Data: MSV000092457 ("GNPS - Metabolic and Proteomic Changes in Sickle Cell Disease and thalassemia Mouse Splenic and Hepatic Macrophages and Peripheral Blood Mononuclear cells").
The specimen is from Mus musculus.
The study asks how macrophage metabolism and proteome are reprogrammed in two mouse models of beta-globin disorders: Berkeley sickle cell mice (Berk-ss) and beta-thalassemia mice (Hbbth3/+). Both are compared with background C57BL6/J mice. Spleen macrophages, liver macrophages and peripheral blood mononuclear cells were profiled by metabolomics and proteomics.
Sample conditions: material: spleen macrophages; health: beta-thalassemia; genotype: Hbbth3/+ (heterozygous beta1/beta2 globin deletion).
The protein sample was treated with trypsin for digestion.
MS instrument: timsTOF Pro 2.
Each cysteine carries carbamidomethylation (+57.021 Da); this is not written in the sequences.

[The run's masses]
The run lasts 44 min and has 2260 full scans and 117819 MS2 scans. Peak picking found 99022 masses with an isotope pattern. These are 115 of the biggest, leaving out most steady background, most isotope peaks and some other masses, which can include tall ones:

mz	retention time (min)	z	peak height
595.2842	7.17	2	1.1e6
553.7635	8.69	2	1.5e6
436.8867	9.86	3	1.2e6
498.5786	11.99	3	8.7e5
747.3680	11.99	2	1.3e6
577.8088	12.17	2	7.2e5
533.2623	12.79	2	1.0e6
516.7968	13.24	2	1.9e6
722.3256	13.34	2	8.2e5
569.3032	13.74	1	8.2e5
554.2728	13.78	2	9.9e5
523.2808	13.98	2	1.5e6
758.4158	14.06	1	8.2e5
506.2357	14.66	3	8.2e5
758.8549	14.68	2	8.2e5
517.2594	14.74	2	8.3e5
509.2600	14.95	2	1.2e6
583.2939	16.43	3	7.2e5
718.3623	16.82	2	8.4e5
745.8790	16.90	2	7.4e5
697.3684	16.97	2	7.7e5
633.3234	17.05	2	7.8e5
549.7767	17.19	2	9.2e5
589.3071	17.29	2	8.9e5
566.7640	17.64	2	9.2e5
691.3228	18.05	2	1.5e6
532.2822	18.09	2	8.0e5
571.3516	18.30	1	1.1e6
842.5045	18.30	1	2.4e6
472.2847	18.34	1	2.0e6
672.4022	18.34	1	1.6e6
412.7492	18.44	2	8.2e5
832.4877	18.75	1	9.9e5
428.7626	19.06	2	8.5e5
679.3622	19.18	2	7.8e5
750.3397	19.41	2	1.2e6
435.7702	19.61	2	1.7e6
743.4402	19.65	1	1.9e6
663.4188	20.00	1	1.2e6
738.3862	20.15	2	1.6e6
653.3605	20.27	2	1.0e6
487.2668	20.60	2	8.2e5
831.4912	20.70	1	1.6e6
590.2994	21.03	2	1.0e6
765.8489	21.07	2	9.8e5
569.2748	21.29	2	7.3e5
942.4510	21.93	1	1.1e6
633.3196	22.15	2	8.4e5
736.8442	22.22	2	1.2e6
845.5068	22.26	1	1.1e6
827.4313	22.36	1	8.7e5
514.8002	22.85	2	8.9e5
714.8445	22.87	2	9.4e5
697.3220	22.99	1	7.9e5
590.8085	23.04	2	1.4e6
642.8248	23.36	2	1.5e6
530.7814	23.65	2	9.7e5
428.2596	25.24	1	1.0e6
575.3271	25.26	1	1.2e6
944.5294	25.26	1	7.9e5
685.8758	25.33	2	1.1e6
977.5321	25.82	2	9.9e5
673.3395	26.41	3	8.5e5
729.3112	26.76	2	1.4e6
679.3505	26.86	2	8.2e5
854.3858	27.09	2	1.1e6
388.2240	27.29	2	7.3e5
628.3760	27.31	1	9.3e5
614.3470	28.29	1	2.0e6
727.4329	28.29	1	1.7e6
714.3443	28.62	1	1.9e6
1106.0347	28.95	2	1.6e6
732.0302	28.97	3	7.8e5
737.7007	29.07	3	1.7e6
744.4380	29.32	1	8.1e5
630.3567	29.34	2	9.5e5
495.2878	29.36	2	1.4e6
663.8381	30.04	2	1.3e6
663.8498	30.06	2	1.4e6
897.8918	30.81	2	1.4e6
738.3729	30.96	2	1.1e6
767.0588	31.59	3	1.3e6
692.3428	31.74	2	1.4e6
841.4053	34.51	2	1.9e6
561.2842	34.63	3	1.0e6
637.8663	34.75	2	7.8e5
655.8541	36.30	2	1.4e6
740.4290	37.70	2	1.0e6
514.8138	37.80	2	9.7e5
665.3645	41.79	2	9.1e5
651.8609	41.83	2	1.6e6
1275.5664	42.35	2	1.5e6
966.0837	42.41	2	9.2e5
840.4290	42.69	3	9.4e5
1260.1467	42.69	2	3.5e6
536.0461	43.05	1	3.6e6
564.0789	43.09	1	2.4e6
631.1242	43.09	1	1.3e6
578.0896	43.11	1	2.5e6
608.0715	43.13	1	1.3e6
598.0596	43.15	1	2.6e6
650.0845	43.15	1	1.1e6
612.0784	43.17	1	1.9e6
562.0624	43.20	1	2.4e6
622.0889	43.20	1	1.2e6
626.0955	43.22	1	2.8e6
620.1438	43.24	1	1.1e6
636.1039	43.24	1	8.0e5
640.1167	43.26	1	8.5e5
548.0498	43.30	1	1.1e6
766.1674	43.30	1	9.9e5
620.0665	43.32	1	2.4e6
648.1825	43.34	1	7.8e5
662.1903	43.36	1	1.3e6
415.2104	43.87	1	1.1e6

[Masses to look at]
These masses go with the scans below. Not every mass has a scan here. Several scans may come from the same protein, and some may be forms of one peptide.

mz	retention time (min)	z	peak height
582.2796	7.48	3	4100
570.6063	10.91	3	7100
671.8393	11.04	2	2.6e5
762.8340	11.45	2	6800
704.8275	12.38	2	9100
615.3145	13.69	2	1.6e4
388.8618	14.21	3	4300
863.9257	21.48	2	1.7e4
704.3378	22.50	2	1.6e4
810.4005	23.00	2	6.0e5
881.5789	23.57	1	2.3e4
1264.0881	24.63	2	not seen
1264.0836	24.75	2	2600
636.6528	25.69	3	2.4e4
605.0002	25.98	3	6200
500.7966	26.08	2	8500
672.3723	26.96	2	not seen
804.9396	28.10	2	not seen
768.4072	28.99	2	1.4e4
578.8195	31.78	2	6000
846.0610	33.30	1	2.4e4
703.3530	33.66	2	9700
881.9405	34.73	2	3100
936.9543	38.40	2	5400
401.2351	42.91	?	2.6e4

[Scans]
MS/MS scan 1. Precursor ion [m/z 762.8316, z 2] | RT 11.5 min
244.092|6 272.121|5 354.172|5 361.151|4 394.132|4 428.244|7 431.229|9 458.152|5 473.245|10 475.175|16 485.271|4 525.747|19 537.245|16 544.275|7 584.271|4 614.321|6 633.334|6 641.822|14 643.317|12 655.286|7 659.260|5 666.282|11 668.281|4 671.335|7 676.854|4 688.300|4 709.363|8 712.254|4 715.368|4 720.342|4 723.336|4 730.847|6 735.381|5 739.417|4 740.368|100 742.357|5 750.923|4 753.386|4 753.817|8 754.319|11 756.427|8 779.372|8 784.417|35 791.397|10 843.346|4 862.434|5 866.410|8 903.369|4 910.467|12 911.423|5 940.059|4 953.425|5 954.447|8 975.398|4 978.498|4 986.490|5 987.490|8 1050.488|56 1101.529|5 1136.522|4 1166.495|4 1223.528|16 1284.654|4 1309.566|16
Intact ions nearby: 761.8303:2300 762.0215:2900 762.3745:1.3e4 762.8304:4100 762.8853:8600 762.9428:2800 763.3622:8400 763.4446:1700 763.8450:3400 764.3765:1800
Proposed peptide: NTSGDPSSLESQM[Oxidation]R
Chance of being right: 99%
Close rivals: none
Protein: a variant or close relative of Nesprin-1 (Syne1, Q6ZWR6)
Peak identities: 537.245: y4 | 666.282: y5 | 779.372: y6 | 866.410: y7 | 953.425: y8 | 1050.488: y9 | 525.747: y9 2+ | 1309.566: y12 | 655.286: y12 2+ | 475.175: b5 | 659.260: b7 | 473.245: y4-CH4SO | 715.368: y6-CH4SO | 986.490: y9-CH4SO | 458.152: b5-NH3 | 753.817: p-H2O 2+ | 754.319: p-NH3 2+ | 272.121: int(PSS)

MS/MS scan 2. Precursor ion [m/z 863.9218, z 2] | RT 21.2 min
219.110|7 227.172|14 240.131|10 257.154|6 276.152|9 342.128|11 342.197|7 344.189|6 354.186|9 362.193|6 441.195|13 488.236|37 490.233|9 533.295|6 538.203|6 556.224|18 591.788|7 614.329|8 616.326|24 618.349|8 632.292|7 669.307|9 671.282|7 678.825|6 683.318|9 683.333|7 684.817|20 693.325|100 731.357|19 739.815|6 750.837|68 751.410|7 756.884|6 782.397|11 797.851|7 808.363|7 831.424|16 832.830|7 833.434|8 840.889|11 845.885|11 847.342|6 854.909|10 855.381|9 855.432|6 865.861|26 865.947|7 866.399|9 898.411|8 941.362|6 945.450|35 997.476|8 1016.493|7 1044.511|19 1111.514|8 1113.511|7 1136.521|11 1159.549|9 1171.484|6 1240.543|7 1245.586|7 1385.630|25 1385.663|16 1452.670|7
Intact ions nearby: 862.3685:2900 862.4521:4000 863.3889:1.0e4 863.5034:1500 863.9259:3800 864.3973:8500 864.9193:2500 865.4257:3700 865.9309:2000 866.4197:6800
Proposed peptide: LLDPEDVDVDKPDEK
Chance of being right: 99%
Close rivals: none
Protein: Nesprin-1 (Syne1, Q6ZWR6)
Peak identities: 276.152: y2 | 488.236: y4 | 616.326: y5 | 731.357: y6 | 945.450: y8 | 1044.511: y9 | 1159.549: y10 | 1385.630: y12 | 693.325: y12 2+ | 750.837: y13 2+ | 227.172: b2 | 342.197: b3 | 683.318: b6 | 782.397: b7 | 1111.514: b10 | 684.817: y12-NH3 2+ | 854.909: p-H2O 2+ | 342.128: int(DPE) | 441.195: int(PEDV) | 556.224: int(PEDVD)

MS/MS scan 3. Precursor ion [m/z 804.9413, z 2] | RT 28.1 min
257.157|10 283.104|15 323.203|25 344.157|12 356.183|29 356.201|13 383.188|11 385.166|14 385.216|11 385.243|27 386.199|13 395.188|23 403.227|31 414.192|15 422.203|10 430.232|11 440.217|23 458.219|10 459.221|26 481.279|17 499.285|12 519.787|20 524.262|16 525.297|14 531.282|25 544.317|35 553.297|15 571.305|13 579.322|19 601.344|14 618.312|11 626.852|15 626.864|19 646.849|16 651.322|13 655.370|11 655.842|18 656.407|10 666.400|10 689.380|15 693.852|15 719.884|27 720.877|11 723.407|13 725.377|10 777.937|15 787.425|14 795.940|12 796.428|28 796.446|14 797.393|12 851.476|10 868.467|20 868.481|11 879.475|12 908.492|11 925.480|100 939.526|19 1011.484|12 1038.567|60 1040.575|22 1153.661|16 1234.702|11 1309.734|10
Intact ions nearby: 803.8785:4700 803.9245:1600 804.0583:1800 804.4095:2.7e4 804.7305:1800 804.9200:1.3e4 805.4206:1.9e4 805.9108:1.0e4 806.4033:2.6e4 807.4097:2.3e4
Proposed peptide: GLEGTILGHLSQQQK
Chance of being right: 99%
Close rivals: none
Protein: Nesprin-1 (Syne1, Q6ZWR6)
Peak identities: 403.227: y3 | 531.282: y4 | 618.312: y5 | 868.467: y7 | 925.480: y8 | 1038.567: y9 | 519.787: y9 2+ | 626.852: y11 2+ | 1309.734: y12 | 655.370: y12 2+ | 719.884: y13 2+ | 458.219: b5 | 571.305: b6 | 385.216: y3-H2O | 386.199: y3-NH3 | 1234.702: y11-H2O | 646.849: y12-NH3 2+ | 440.217: b5-H2O | 553.297: b6-H2O | 723.407: b8-H2O | 430.232: a5 | 795.940: p-H2O 2+ | 796.428: p-NH3 2+ | 344.157: int(SQQ) | 385.243: int(GTIL) | 796.446: p-H2O 2+ M+1

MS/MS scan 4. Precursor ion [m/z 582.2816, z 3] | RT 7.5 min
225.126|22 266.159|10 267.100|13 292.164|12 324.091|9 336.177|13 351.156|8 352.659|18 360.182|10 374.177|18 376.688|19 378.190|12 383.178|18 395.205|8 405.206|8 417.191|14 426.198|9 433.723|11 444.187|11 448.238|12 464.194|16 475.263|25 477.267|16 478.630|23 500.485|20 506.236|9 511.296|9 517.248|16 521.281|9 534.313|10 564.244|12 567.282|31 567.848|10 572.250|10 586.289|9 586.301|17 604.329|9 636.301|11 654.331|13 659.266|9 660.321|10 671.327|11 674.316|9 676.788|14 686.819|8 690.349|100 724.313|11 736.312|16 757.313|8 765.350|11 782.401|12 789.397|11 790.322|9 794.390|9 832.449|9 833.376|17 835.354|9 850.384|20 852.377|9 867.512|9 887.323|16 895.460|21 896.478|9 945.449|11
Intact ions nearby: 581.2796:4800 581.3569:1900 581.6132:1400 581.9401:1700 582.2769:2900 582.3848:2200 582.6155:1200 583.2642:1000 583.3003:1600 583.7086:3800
Proposed peptide: KHEATSQLCSQTQAR
Chance of being right: 99%
Close rivals: none
Protein: Nesprin-1 (Syne1, Q6ZWR6)
Peak identities: 475.263: y4 | 690.349: y6 | 850.384: y7 | 266.159: b2 | 395.205: b3 | 567.282: b5 | 654.331: b6 | 895.460: b8 | 448.238: b8 2+ | 586.289: y5-NH3 | 945.449: y8-H2O | 636.301: b6-H2O | 765.350: b7-NH3 | 383.178: b7-NH3 2+

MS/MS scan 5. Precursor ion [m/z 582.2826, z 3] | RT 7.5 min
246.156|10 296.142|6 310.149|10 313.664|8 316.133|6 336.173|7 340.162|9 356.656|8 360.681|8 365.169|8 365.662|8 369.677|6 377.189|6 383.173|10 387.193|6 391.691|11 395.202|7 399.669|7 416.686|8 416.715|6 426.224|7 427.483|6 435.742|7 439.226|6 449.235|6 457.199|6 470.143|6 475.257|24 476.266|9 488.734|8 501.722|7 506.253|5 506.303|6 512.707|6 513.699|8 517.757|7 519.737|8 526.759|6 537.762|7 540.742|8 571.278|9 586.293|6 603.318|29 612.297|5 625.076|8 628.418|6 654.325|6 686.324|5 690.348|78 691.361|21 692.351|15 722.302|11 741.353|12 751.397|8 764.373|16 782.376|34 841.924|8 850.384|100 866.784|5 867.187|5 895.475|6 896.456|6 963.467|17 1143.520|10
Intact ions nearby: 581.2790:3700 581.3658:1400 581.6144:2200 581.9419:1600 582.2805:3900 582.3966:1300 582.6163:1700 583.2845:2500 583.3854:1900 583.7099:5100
The same precursor as scan 4 and at about the same time. Shared peaks include scan 4's b3, b6, b8, y4, y6 and y7.
Proposed peptide: KHEATSQLCSQTQAR
Chance of being right: 99%
Close rivals: none
Protein: Nesprin-1 (Syne1, Q6ZWR6)
Peak identities: 246.156: y2 | 475.257: y4 | 603.318: y5 | 690.348: y6 | 850.384: y7 | 963.467: y8 | 395.202: b3 | 654.325: b6 | 782.376: b7 | 391.691: b7 2+ | 895.475: b8 | 686.324: b12 2+ | 586.293: y5-NH3 | 416.686: y7-H2O 2+ | 537.762: y9-NH3 2+ | 377.189: b3-H2O | 764.373: b7-H2O | 383.173: b7-NH3 2+ | 439.226: b8-H2O 2+ | 519.737: b9-NH3 2+ | 741.353: b13-H2O 2+

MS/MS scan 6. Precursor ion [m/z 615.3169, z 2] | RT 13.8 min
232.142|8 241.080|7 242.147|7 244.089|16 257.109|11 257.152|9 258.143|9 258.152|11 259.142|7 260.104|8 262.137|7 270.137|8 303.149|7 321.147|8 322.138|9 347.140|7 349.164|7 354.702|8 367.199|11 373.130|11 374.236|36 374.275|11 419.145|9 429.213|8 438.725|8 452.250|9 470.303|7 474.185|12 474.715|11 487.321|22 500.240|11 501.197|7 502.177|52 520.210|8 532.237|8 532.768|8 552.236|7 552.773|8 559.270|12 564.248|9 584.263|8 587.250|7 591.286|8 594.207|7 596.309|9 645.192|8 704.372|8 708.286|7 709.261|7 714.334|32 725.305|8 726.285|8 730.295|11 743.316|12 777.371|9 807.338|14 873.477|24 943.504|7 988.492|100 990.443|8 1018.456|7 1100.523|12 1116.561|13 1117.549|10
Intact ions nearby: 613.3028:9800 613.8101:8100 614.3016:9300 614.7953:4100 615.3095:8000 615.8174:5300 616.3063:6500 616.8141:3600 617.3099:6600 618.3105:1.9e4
Proposed peptide: LQDEQEIVQK
Chance of being right: 99%
Close rivals: none
Protein: Nesprin-1 (Syne1, Q6ZWR6)
Peak identities: 374.236: y3 | 487.321: y4 | 873.477: y7 | 988.492: y8 | 1116.561: y9 | 242.147: b2 | 743.316: b6 | 258.143: y2-NH3 | 470.303: y4-NH3 | 725.305: b6-H2O | 726.285: b6-NH3 | 373.130: int(QDE) | 502.177: int(DEQE)

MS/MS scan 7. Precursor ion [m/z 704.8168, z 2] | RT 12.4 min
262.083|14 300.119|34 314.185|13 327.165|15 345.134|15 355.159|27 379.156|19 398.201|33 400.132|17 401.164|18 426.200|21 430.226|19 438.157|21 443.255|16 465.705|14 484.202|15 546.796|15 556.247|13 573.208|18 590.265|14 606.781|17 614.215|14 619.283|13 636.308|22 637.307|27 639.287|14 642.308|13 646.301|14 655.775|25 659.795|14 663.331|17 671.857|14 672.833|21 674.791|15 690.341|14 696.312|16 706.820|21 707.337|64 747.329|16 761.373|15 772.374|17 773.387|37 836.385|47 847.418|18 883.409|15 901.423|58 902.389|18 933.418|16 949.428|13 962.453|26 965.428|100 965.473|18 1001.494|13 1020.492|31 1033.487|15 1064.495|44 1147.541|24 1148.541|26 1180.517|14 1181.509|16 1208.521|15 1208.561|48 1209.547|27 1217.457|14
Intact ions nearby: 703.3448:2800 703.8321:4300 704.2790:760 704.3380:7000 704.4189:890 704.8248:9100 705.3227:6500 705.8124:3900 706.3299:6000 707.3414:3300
Proposed peptide: AEGSVEEAENVM[Oxidation]K
Chance of being right: 99%
Close rivals: none
Protein: Nesprin-1 (Syne1, Q6ZWR6)
Peak identities: 636.308: y5 | 707.337: y6 | 836.385: y7 | 965.428: y8 | 1064.495: y9 | 1208.561: y11 | 345.134: b4 | 902.389: b9 | 619.283: y5-NH3 | 426.200: b5-H2O | 696.312: p-NH3 2+

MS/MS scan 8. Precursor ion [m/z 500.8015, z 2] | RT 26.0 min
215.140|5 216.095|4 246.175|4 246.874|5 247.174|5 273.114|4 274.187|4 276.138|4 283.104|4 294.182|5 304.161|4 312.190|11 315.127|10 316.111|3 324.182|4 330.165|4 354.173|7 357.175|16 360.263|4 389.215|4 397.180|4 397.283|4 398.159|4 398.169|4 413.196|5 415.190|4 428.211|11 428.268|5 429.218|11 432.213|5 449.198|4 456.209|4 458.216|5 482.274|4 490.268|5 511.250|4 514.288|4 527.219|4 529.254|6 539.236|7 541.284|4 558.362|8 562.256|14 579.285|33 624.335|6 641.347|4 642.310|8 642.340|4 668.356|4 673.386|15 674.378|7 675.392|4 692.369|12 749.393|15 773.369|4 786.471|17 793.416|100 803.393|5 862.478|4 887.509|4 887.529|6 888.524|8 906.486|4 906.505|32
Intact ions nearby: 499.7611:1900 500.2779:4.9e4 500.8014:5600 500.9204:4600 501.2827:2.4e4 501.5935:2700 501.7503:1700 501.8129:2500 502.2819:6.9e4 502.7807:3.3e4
Proposed peptide: LTLDQALVK
Chance of being right: 90%
Close rivals: none
Protein: Nesprin-1 (Syne1, Q6ZWR6)
Peak identities: 558.362: y5 | 673.386: y6 | 786.471: y7 | 887.529: y8 | 215.140: b2 | 642.340: b6 | 624.335: b6-H2O

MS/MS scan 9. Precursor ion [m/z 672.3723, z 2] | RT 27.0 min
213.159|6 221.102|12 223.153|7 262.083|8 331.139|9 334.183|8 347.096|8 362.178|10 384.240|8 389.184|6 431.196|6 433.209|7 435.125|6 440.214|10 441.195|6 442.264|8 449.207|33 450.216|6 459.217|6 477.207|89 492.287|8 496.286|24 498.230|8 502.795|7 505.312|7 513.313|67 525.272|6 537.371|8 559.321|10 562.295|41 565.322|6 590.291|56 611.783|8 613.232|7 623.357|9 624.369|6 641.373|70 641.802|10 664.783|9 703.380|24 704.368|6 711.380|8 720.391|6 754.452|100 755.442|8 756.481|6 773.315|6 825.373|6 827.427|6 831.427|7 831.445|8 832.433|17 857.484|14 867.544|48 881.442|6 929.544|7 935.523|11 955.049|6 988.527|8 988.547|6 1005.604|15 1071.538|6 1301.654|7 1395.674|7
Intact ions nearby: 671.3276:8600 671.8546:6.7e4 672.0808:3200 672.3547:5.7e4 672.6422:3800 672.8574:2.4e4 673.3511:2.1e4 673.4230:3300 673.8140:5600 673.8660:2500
Proposed peptide: [Gln->pyro-Glu]-QVEHIIQPLQR
Chance of being right: 99%
Close rivals: none
Protein: Nesprin-1 (Syne1, Q6ZWR6)
Peak identities: 513.313: y4 | 641.373: y5 | 754.452: y6 | 867.544: y7 | 502.795: y8 2+ | 477.207: b4 | 590.291: b5 | 703.380: b6 | 831.445: b7 | 496.286: y4-NH3 | 562.295: a5

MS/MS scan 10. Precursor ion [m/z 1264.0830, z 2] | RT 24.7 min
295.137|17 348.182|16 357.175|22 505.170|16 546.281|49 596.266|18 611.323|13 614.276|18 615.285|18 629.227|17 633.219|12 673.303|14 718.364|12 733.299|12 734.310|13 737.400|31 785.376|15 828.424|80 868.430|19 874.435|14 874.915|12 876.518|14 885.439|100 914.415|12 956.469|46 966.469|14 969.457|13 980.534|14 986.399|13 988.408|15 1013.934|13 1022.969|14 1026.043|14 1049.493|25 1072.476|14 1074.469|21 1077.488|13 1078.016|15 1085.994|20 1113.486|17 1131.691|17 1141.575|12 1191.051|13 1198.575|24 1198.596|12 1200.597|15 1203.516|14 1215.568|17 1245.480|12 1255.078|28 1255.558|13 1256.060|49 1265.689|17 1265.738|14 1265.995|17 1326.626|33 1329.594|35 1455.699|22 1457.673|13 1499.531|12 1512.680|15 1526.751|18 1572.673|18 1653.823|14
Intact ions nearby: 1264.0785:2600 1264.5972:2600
Proposed peptide: DLQEQMEQAQQGGQAGPGQEELR
Chance of being right: 90%
Close rivals: none
Protein: Nesprin-1 (Syne1, Q6ZWR6)
Peak identities: 546.281: y4 | 828.424: y7 | 885.439: y8 | 956.469: y9 | 1141.575: y11 | 1198.575: y12 | 1326.626: y13 | 1653.823: y16 | 1085.994: y20 2+ | 357.175: b3 | 614.276: b5 | 1329.594: b11 | 868.430: y8-NH3 | 1077.488: y20-NH3 2+ | 596.266: b5-H2O | 1255.078: p-H2O 2+ | 1255.558: p-NH3 2+

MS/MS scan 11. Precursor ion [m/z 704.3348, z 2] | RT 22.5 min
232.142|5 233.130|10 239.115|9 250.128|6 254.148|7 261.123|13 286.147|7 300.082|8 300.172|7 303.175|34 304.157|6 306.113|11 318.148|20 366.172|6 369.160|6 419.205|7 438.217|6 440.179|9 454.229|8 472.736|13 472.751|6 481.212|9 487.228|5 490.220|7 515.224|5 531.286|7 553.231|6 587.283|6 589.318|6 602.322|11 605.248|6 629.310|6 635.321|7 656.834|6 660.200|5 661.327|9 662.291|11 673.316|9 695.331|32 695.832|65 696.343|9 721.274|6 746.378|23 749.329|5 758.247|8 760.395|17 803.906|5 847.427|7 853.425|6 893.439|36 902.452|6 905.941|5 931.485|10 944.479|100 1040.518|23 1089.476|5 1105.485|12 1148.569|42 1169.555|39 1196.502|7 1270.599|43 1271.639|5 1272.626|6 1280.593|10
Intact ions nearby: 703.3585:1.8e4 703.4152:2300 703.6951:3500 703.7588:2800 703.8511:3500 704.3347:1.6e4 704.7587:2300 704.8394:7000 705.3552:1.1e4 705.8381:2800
Proposed peptide: HTEFFSQLDQR
Chance of being right: 99%
Close rivals: none
Protein: Nesprin-1 (Syne1, Q6ZWR6)
Peak identities: 303.175: y2 | 531.286: y4 | 746.378: y6 | 893.439: y7 | 1040.518: y8 | 1169.555: y9 | 1270.599: y10 | 239.115: b2 | 515.224: b4 | 662.291: b5 | 749.329: b6 | 1105.485: b9 | 286.147: y2-NH3 | 438.217: y7-H2O 2+ | 487.228: b8-NH3 2+ | 695.331: p-H2O 2+ | 695.832: p-NH3 2+

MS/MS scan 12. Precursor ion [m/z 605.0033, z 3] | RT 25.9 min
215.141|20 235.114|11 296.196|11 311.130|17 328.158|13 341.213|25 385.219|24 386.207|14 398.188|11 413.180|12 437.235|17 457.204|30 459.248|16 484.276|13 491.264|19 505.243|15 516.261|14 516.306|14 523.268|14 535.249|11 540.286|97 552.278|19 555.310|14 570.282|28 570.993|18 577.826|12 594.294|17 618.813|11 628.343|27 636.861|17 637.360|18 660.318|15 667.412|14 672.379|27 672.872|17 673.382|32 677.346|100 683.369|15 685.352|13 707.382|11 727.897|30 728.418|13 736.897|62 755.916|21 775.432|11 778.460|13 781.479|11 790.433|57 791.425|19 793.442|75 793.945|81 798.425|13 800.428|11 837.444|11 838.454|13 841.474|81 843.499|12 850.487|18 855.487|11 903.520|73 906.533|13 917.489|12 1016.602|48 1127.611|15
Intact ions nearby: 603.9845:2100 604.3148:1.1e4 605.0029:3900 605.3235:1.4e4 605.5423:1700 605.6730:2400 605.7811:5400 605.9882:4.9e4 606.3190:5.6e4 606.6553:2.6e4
Proposed peptide: NLLEAQQLLLHHQQK
Chance of being right: 99%
Close rivals: none
Protein: Nesprin-1 (Syne1, Q6ZWR6)
Peak identities: 540.286: y4 | 677.346: y5 | 790.433: y6 | 903.520: y7 | 1016.602: y8 | 636.861: y10 2+ | 672.379: y11 2+ | 736.897: y12 2+ | 793.442: y13 2+ | 341.213: b3 | 637.360: b11 2+ | 385.219: y3-H2O | 386.207: y3-NH3 | 523.268: y4-NH3 | 660.318: y5-NH3 | 1127.611: y9-NH3 | 628.343: y10-NH3 2+ | 727.897: y12-H2O 2+ | 841.474: y14-NH3 2+ | 328.158: int(AQQ) | 457.204: int(EAQQ) | 793.945: y13 2+ M+1

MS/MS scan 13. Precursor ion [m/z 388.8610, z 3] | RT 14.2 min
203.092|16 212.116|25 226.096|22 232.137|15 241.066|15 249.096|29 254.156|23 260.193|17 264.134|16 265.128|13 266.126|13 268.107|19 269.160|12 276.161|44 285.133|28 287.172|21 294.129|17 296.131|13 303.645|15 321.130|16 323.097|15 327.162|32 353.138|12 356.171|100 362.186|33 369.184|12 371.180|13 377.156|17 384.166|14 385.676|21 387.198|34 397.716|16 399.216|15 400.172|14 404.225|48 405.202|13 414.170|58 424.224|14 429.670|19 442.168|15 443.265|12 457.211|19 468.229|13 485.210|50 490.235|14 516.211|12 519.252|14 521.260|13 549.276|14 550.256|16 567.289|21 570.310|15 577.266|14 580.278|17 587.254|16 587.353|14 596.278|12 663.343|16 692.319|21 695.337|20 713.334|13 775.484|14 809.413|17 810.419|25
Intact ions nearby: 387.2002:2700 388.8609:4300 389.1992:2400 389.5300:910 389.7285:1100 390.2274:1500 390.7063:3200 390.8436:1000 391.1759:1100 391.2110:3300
Proposed peptide: AFHEIYQTR
Chance of being right: 95%
Close rivals: none
Protein: Nesprin-1 (Syne1, Q6ZWR6)
Peak identities: 404.225: y3 | 567.289: y4 | 809.413: y6 | 356.171: b3 | 485.210: b4 | 387.198: y3-NH3 | 549.276: y4-H2O | 550.256: y4-NH3 | 663.343: y5-NH3

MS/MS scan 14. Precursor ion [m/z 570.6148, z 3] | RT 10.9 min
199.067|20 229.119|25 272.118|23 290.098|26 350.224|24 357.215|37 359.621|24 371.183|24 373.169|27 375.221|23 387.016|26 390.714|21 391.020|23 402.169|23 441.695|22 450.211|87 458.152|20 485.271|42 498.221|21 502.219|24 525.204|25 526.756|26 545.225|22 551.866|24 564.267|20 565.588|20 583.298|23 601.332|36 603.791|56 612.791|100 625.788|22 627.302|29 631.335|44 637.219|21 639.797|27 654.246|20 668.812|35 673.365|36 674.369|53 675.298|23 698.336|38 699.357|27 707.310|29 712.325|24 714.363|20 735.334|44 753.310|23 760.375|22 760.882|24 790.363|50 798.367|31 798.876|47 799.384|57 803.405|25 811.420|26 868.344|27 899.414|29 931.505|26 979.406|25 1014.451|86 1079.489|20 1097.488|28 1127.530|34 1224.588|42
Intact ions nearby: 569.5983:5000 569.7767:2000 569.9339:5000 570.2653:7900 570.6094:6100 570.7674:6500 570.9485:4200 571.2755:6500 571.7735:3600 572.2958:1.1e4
Proposed peptide: IKDEPIDTGNHDEVK
Chance of being right: 99%
Close rivals: none
Protein: Nesprin-1 (Syne1, Q6ZWR6)
Peak identities: 375.221: y3 | 627.302: y5 | 371.183: y6 2+ | 798.367: y7 | 899.414: y8 | 450.211: y8 2+ | 1014.451: y9 | 1127.530: y10 | 564.267: y10 2+ | 1224.588: y11 | 612.791: y11 2+ | 798.876: y14 2+ | 357.215: b3 | 583.298: b5 | 811.420: b7 | 441.695: y8-NH3 2+ | 603.791: y11-H2O 2+ | 668.812: y12-NH3 2+ | 790.363: y14-NH3 2+ | 373.169: int(KDE) | 799.384: y14 2+ M+1

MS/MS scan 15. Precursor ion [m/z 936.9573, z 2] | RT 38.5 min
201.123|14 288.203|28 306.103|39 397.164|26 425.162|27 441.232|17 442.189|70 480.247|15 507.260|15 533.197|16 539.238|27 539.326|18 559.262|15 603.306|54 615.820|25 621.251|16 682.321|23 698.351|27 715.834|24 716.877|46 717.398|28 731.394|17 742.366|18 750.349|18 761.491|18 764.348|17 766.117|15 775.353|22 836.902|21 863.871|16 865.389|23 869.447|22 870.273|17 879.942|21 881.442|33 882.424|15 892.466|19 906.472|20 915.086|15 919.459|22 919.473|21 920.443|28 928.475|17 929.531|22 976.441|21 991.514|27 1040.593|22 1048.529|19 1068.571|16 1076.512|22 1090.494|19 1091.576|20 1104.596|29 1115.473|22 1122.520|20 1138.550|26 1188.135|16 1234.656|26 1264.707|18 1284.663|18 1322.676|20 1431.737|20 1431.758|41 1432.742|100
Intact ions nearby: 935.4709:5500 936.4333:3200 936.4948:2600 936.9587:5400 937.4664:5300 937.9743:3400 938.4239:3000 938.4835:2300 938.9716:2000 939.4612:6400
Proposed peptide: NPETPTELQFIEADLR
Chance of being right: 90%
Close rivals: none
Protein: Nesprin-1 (Syne1, Q6ZWR6)
Peak identities: 288.203: y2 | 603.306: y5 | 991.514: y8 | 1104.596: y9 | 1431.758: y12 | 879.942: y15 2+ | 442.189: b4 | 539.238: b5 | 882.424: b8 | 425.162: b4-NH3 | 865.389: b8-NH3 | 441.232: int(PTEL)

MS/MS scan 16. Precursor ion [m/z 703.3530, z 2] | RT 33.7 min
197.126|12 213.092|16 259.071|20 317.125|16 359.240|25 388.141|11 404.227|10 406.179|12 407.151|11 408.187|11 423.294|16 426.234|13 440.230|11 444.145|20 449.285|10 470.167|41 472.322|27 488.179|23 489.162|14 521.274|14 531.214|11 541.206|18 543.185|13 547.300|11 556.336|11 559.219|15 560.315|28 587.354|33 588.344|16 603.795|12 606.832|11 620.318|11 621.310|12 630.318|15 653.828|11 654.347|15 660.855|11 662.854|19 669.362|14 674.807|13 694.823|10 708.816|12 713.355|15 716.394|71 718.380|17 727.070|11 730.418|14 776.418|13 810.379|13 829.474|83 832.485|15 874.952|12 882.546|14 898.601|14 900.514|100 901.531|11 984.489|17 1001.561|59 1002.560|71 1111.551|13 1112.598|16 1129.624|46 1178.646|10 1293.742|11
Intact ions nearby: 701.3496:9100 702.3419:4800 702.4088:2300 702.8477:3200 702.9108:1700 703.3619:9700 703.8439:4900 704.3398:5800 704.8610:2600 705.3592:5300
Proposed peptide: EM[Oxidation]QTALEDLLAR
Chance of being right: 99%
Close rivals: none
Protein: Nesprin-1 (Syne1, Q6ZWR6)
Peak identities: 359.240: y3 | 472.322: y4 | 587.354: y5 | 716.394: y6 | 829.474: y7 | 900.514: y8 | 1001.561: y9 | 1129.624: y10 | 1112.598: y10-NH3 | 630.318: y11-NH3 2+ | 259.071: b2-H2O | 488.179: b4-H2O | 489.162: b4-NH3 | 559.219: b5-H2O | 1002.560: y9 M+1

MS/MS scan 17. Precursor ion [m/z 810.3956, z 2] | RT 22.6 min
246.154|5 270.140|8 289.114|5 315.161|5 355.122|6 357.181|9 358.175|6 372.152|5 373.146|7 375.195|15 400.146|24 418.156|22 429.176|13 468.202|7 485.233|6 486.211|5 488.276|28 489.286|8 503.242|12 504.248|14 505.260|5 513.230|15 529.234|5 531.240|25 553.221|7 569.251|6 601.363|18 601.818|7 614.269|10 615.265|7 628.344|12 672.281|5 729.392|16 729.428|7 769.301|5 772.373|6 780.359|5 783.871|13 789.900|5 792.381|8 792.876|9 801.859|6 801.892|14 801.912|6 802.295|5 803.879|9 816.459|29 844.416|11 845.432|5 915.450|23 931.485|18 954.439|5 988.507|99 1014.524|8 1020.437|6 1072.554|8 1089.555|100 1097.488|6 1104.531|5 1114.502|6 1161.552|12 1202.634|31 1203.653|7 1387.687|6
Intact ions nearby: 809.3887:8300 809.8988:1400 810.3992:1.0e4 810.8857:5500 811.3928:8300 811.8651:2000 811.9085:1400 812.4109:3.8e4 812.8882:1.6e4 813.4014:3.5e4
Proposed peptide: ESSNLTGDSQILEAR
Chance of being right: 99%
Close rivals: none
Protein: Nesprin-1 (Syne1, Q6ZWR6)
Peak identities: 246.154: y2 | 375.195: y3 | 488.276: y4 | 601.363: y5 | 729.428: y6 | 816.459: y7 | 931.485: y8 | 988.507: y9 | 1089.555: y10 | 1202.634: y11 | 601.818: y11 2+ | 418.156: b4 | 531.240: b5 | 358.175: y3-NH3 | 400.146: b4-H2O | 513.230: b5-H2O | 614.269: b6-H2O | 615.265: b6-NH3 | 672.281: b7-NH3 | 1114.502: b11-H2O | 503.242: a5 | 801.892: p-NH3 2+ | 289.114: int(SSN)

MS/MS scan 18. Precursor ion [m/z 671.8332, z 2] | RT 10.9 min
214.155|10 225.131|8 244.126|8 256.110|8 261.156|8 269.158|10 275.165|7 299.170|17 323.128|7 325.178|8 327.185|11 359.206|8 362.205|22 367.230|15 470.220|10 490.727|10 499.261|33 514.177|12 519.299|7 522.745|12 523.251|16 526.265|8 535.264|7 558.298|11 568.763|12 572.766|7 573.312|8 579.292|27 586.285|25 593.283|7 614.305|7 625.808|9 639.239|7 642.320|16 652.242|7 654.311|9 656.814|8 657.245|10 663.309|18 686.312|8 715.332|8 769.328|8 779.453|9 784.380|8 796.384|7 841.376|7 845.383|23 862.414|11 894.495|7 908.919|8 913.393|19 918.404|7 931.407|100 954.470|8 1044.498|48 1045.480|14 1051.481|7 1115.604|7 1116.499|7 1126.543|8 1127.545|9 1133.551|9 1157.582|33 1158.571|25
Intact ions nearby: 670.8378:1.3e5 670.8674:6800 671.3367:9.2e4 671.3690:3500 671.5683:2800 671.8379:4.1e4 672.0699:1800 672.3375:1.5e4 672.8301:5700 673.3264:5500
Proposed peptide: GQLLSEESHSAGK
Chance of being right: 99%
Close rivals: none
Protein: Nesprin-1 (Syne1, Q6ZWR6)
Peak identities: 362.205: y4 | 499.261: y5 | 586.285: y6 | 715.332: y7 | 931.407: y9 | 1044.498: y10 | 522.745: y10 2+ | 1157.582: y11 | 579.292: y11 2+ | 299.170: b3 | 913.393: y9-H2O | 1051.481: b10-NH3 | 663.309: p-NH3 2+ | 523.251: y10 2+ M+1

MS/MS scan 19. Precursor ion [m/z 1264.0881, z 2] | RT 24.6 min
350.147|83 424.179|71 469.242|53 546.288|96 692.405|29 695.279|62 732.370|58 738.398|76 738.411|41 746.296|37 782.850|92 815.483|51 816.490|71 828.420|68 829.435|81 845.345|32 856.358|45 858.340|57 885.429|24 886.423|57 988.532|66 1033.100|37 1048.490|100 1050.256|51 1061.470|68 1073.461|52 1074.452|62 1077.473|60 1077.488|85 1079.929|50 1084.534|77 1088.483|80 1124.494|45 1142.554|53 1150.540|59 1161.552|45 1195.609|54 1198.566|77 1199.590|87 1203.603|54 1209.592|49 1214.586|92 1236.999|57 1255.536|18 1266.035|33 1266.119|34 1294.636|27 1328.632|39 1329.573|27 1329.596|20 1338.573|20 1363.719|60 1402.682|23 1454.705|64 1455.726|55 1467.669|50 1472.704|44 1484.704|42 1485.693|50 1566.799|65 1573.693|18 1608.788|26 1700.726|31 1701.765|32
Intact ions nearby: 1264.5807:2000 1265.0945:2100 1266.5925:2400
Same precursor as scan 10 and at about the same time. Shared peaks include scan 10's b11, y4, y7, y8 and y12.
Proposed peptide: DLQEQMEQAQQGGQAGPGQEELR
Chance of being right: 90%
Close rivals: none
Protein: Nesprin-1 (Syne1, Q6ZWR6)
Peak identities: 546.288: y4 | 828.420: y7 | 885.429: y8 | 1084.534: y10 | 1198.566: y12 | 1454.705: y14 | 1073.461: b9 | 1329.573: b11 | 1077.473: y20-NH3 2+ | 856.358: b7-H2O

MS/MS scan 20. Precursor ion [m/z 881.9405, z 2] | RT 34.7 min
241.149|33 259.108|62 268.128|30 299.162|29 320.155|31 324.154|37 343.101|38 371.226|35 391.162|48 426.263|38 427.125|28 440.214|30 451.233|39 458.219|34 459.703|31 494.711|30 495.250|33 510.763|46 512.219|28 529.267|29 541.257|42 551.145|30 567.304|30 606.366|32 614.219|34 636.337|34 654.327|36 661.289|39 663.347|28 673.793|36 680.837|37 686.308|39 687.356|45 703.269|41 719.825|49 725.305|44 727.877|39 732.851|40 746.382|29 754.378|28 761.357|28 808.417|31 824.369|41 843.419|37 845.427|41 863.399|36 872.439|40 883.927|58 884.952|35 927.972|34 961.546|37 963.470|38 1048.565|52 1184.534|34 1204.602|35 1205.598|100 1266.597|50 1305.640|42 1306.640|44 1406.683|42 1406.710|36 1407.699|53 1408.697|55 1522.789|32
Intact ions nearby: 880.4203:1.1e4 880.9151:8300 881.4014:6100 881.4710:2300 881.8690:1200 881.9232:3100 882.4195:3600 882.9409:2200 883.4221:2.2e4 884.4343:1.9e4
Proposed peptide: EQVTTLEDTLEEDIK
Chance of being right: 90%
Close rivals: none
Protein: Nesprin-1 (Syne1, Q6ZWR6)
Peak identities: 746.382: y6 | 1204.602: y10 | 1305.640: y11 | 1406.683: y12 | 458.219: b4 | 808.417: y14-H2O 2+ | 440.214: b4-H2O | 541.257: b5-H2O | 1306.640: y11 M+1

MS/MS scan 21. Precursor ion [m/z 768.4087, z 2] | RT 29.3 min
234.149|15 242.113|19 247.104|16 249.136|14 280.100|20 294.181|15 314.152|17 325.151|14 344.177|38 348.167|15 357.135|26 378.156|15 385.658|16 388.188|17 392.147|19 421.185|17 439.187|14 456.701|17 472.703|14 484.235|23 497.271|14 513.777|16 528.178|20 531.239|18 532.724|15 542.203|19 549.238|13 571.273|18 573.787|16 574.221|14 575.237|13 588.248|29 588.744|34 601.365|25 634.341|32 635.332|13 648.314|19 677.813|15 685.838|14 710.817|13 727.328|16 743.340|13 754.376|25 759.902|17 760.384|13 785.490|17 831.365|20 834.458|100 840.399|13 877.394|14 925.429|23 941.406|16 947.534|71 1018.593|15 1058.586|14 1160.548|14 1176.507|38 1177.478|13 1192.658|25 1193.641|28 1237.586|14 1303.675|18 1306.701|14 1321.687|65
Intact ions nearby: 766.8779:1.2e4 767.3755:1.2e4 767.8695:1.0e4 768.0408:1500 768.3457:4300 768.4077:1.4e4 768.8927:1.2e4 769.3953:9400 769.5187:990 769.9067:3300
Proposed peptide: TLESSAISLDGTLTK
Chance of being right: 90%
Close rivals: none
Protein: Nesprin-1 (Syne1, Q6ZWR6)
Peak identities: 634.341: y6 | 834.458: y8 | 947.534: y9 | 1018.593: y10 | 1192.658: y12 | 1321.687: y13 | 344.177: b3 | 1303.675: y13-H2O | 571.273: b6-H2O | 759.902: p-NH3 2+

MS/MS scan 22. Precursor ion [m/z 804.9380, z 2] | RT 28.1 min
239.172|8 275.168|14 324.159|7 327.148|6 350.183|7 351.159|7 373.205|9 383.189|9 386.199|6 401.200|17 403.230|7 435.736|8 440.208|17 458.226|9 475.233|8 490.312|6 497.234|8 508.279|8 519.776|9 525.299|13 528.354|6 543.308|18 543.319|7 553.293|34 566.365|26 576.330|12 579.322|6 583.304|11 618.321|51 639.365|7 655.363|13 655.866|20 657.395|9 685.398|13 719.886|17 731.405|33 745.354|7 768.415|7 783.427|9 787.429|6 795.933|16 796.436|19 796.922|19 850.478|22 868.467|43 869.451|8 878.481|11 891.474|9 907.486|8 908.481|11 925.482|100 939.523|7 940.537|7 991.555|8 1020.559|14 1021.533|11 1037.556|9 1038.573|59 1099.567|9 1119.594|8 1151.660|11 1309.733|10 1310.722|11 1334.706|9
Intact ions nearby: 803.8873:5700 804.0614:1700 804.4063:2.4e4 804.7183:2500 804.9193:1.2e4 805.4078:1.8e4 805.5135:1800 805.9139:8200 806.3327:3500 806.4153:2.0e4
Same precursor as scan 3 and at about the same time. The peaks in common include that scan's y3, y5, y7, y8, y9, y12, y12 2+ and y13 2+.
Proposed peptide: GLEGTILGHLSQQQK
Chance of being right: 99%
Close rivals: none
Protein: Nesprin-1 (Syne1, Q6ZWR6)
Peak identities: 275.168: y2 | 403.230: y3 | 618.321: y5 | 731.405: y6 | 868.467: y7 | 925.482: y8 | 1038.573: y9 | 1151.660: y10 | 576.330: y10 2+ | 1309.733: y12 | 655.363: y12 2+ | 719.886: y13 2+ | 458.226: b5 | 878.481: b9 | 991.555: b10 | 1334.706: b13 | 386.199: y3-NH3 | 907.486: y8-H2O | 1020.559: y9-H2O | 1021.533: y9-NH3 | 440.208: b5-H2O | 553.293: b6-H2O | 850.478: a9 | 795.933: p-H2O 2+ | 796.436: p-NH3 2+ | 401.200: int(LEGT) | 655.866: y12 2+ M+1

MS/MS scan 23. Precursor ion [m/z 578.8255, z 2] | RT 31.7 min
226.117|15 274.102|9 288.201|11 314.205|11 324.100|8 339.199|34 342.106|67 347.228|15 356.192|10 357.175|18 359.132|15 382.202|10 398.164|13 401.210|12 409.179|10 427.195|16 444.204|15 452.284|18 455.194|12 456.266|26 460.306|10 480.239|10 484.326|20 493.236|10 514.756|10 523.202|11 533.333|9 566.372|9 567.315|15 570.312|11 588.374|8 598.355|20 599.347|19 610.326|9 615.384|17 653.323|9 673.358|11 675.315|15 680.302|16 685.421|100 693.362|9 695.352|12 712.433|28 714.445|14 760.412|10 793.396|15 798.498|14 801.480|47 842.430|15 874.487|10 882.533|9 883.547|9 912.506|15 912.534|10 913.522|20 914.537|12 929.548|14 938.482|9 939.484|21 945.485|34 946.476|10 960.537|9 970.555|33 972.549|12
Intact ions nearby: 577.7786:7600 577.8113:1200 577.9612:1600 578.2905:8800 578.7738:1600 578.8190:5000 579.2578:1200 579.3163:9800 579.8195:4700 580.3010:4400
Proposed peptide: WGDLPQIISK
Chance of being right: 99%
Close rivals: none
Protein: Nesprin-1 (Syne1, Q6ZWR6)
Peak identities: 347.228: y3 | 460.306: y4 | 588.374: y5 | 685.421: y6 | 798.498: y7 | 913.522: y8 | 970.555: y9 | 359.132: b3 | 680.302: b6-NH3 | 793.396: b7-NH3 | 570.312: p-NH3 2+ | 314.205: int(IIS) | 339.199: int(LPQ) | 452.284: int(LPQI)
Likely co-fragmented peptide: DLQSVQNLLK, charge 2, m/z 579.33; its peaks: 357.175: b3 | 444.204: b4 | 714.445: y6 | 801.480: y7

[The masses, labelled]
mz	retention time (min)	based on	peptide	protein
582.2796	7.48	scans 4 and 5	KHEATSQLCSQTQAR	Syne1
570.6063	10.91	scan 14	IKDEPIDTGNHDEVK	Syne1
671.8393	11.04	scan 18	GQLLSEESHSAGK	Syne1
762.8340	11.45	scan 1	NTSGDPSSLESQM[Oxidation]R	a variant or close relative of Syne1
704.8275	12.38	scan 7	AEGSVEEAENVM[Oxidation]K	Syne1
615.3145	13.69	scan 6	LQDEQEIVQK	Syne1
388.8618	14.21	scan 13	AFHEIYQTR	Syne1
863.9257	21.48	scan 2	LLDPEDVDVDKPDEK	Syne1
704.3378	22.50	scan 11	HTEFFSQLDQR	Syne1
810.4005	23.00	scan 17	ESSNLTGDSQILEAR	Syne1
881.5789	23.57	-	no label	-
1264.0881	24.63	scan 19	DLQEQMEQAQQGGQAGPGQEELR	Syne1
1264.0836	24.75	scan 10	DLQEQMEQAQQGGQAGPGQEELR	Syne1
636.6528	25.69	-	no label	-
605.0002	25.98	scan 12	NLLEAQQLLLHHQQK	Syne1
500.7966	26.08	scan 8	LTLDQALVK	Syne1
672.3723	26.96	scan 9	[Gln->pyro-Glu]-QVEHIIQPLQR	Syne1
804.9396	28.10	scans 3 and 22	GLEGTILGHLSQQQK	Syne1
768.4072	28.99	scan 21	TLESSAISLDGTLTK	Syne1
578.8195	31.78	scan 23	WGDLPQIISK	Syne1
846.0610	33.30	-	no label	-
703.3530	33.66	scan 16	EM[Oxidation]QTALEDLLAR	Syne1
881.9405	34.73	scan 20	EQVTTLEDTLEEDIK	Syne1
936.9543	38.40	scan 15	NPETPTELQFIEADLR	Syne1
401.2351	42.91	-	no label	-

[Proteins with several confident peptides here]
- Scans 1, 2, 3, 4, 5, 6, 7, 8, 9, 10, 11, 12, 13, 14, 15, 16, 17, 18, 19, 20, 21, 22 and 23: 20 peptides of Nesprin-1 (Syne1, Q6ZWR6) or of its close relatives.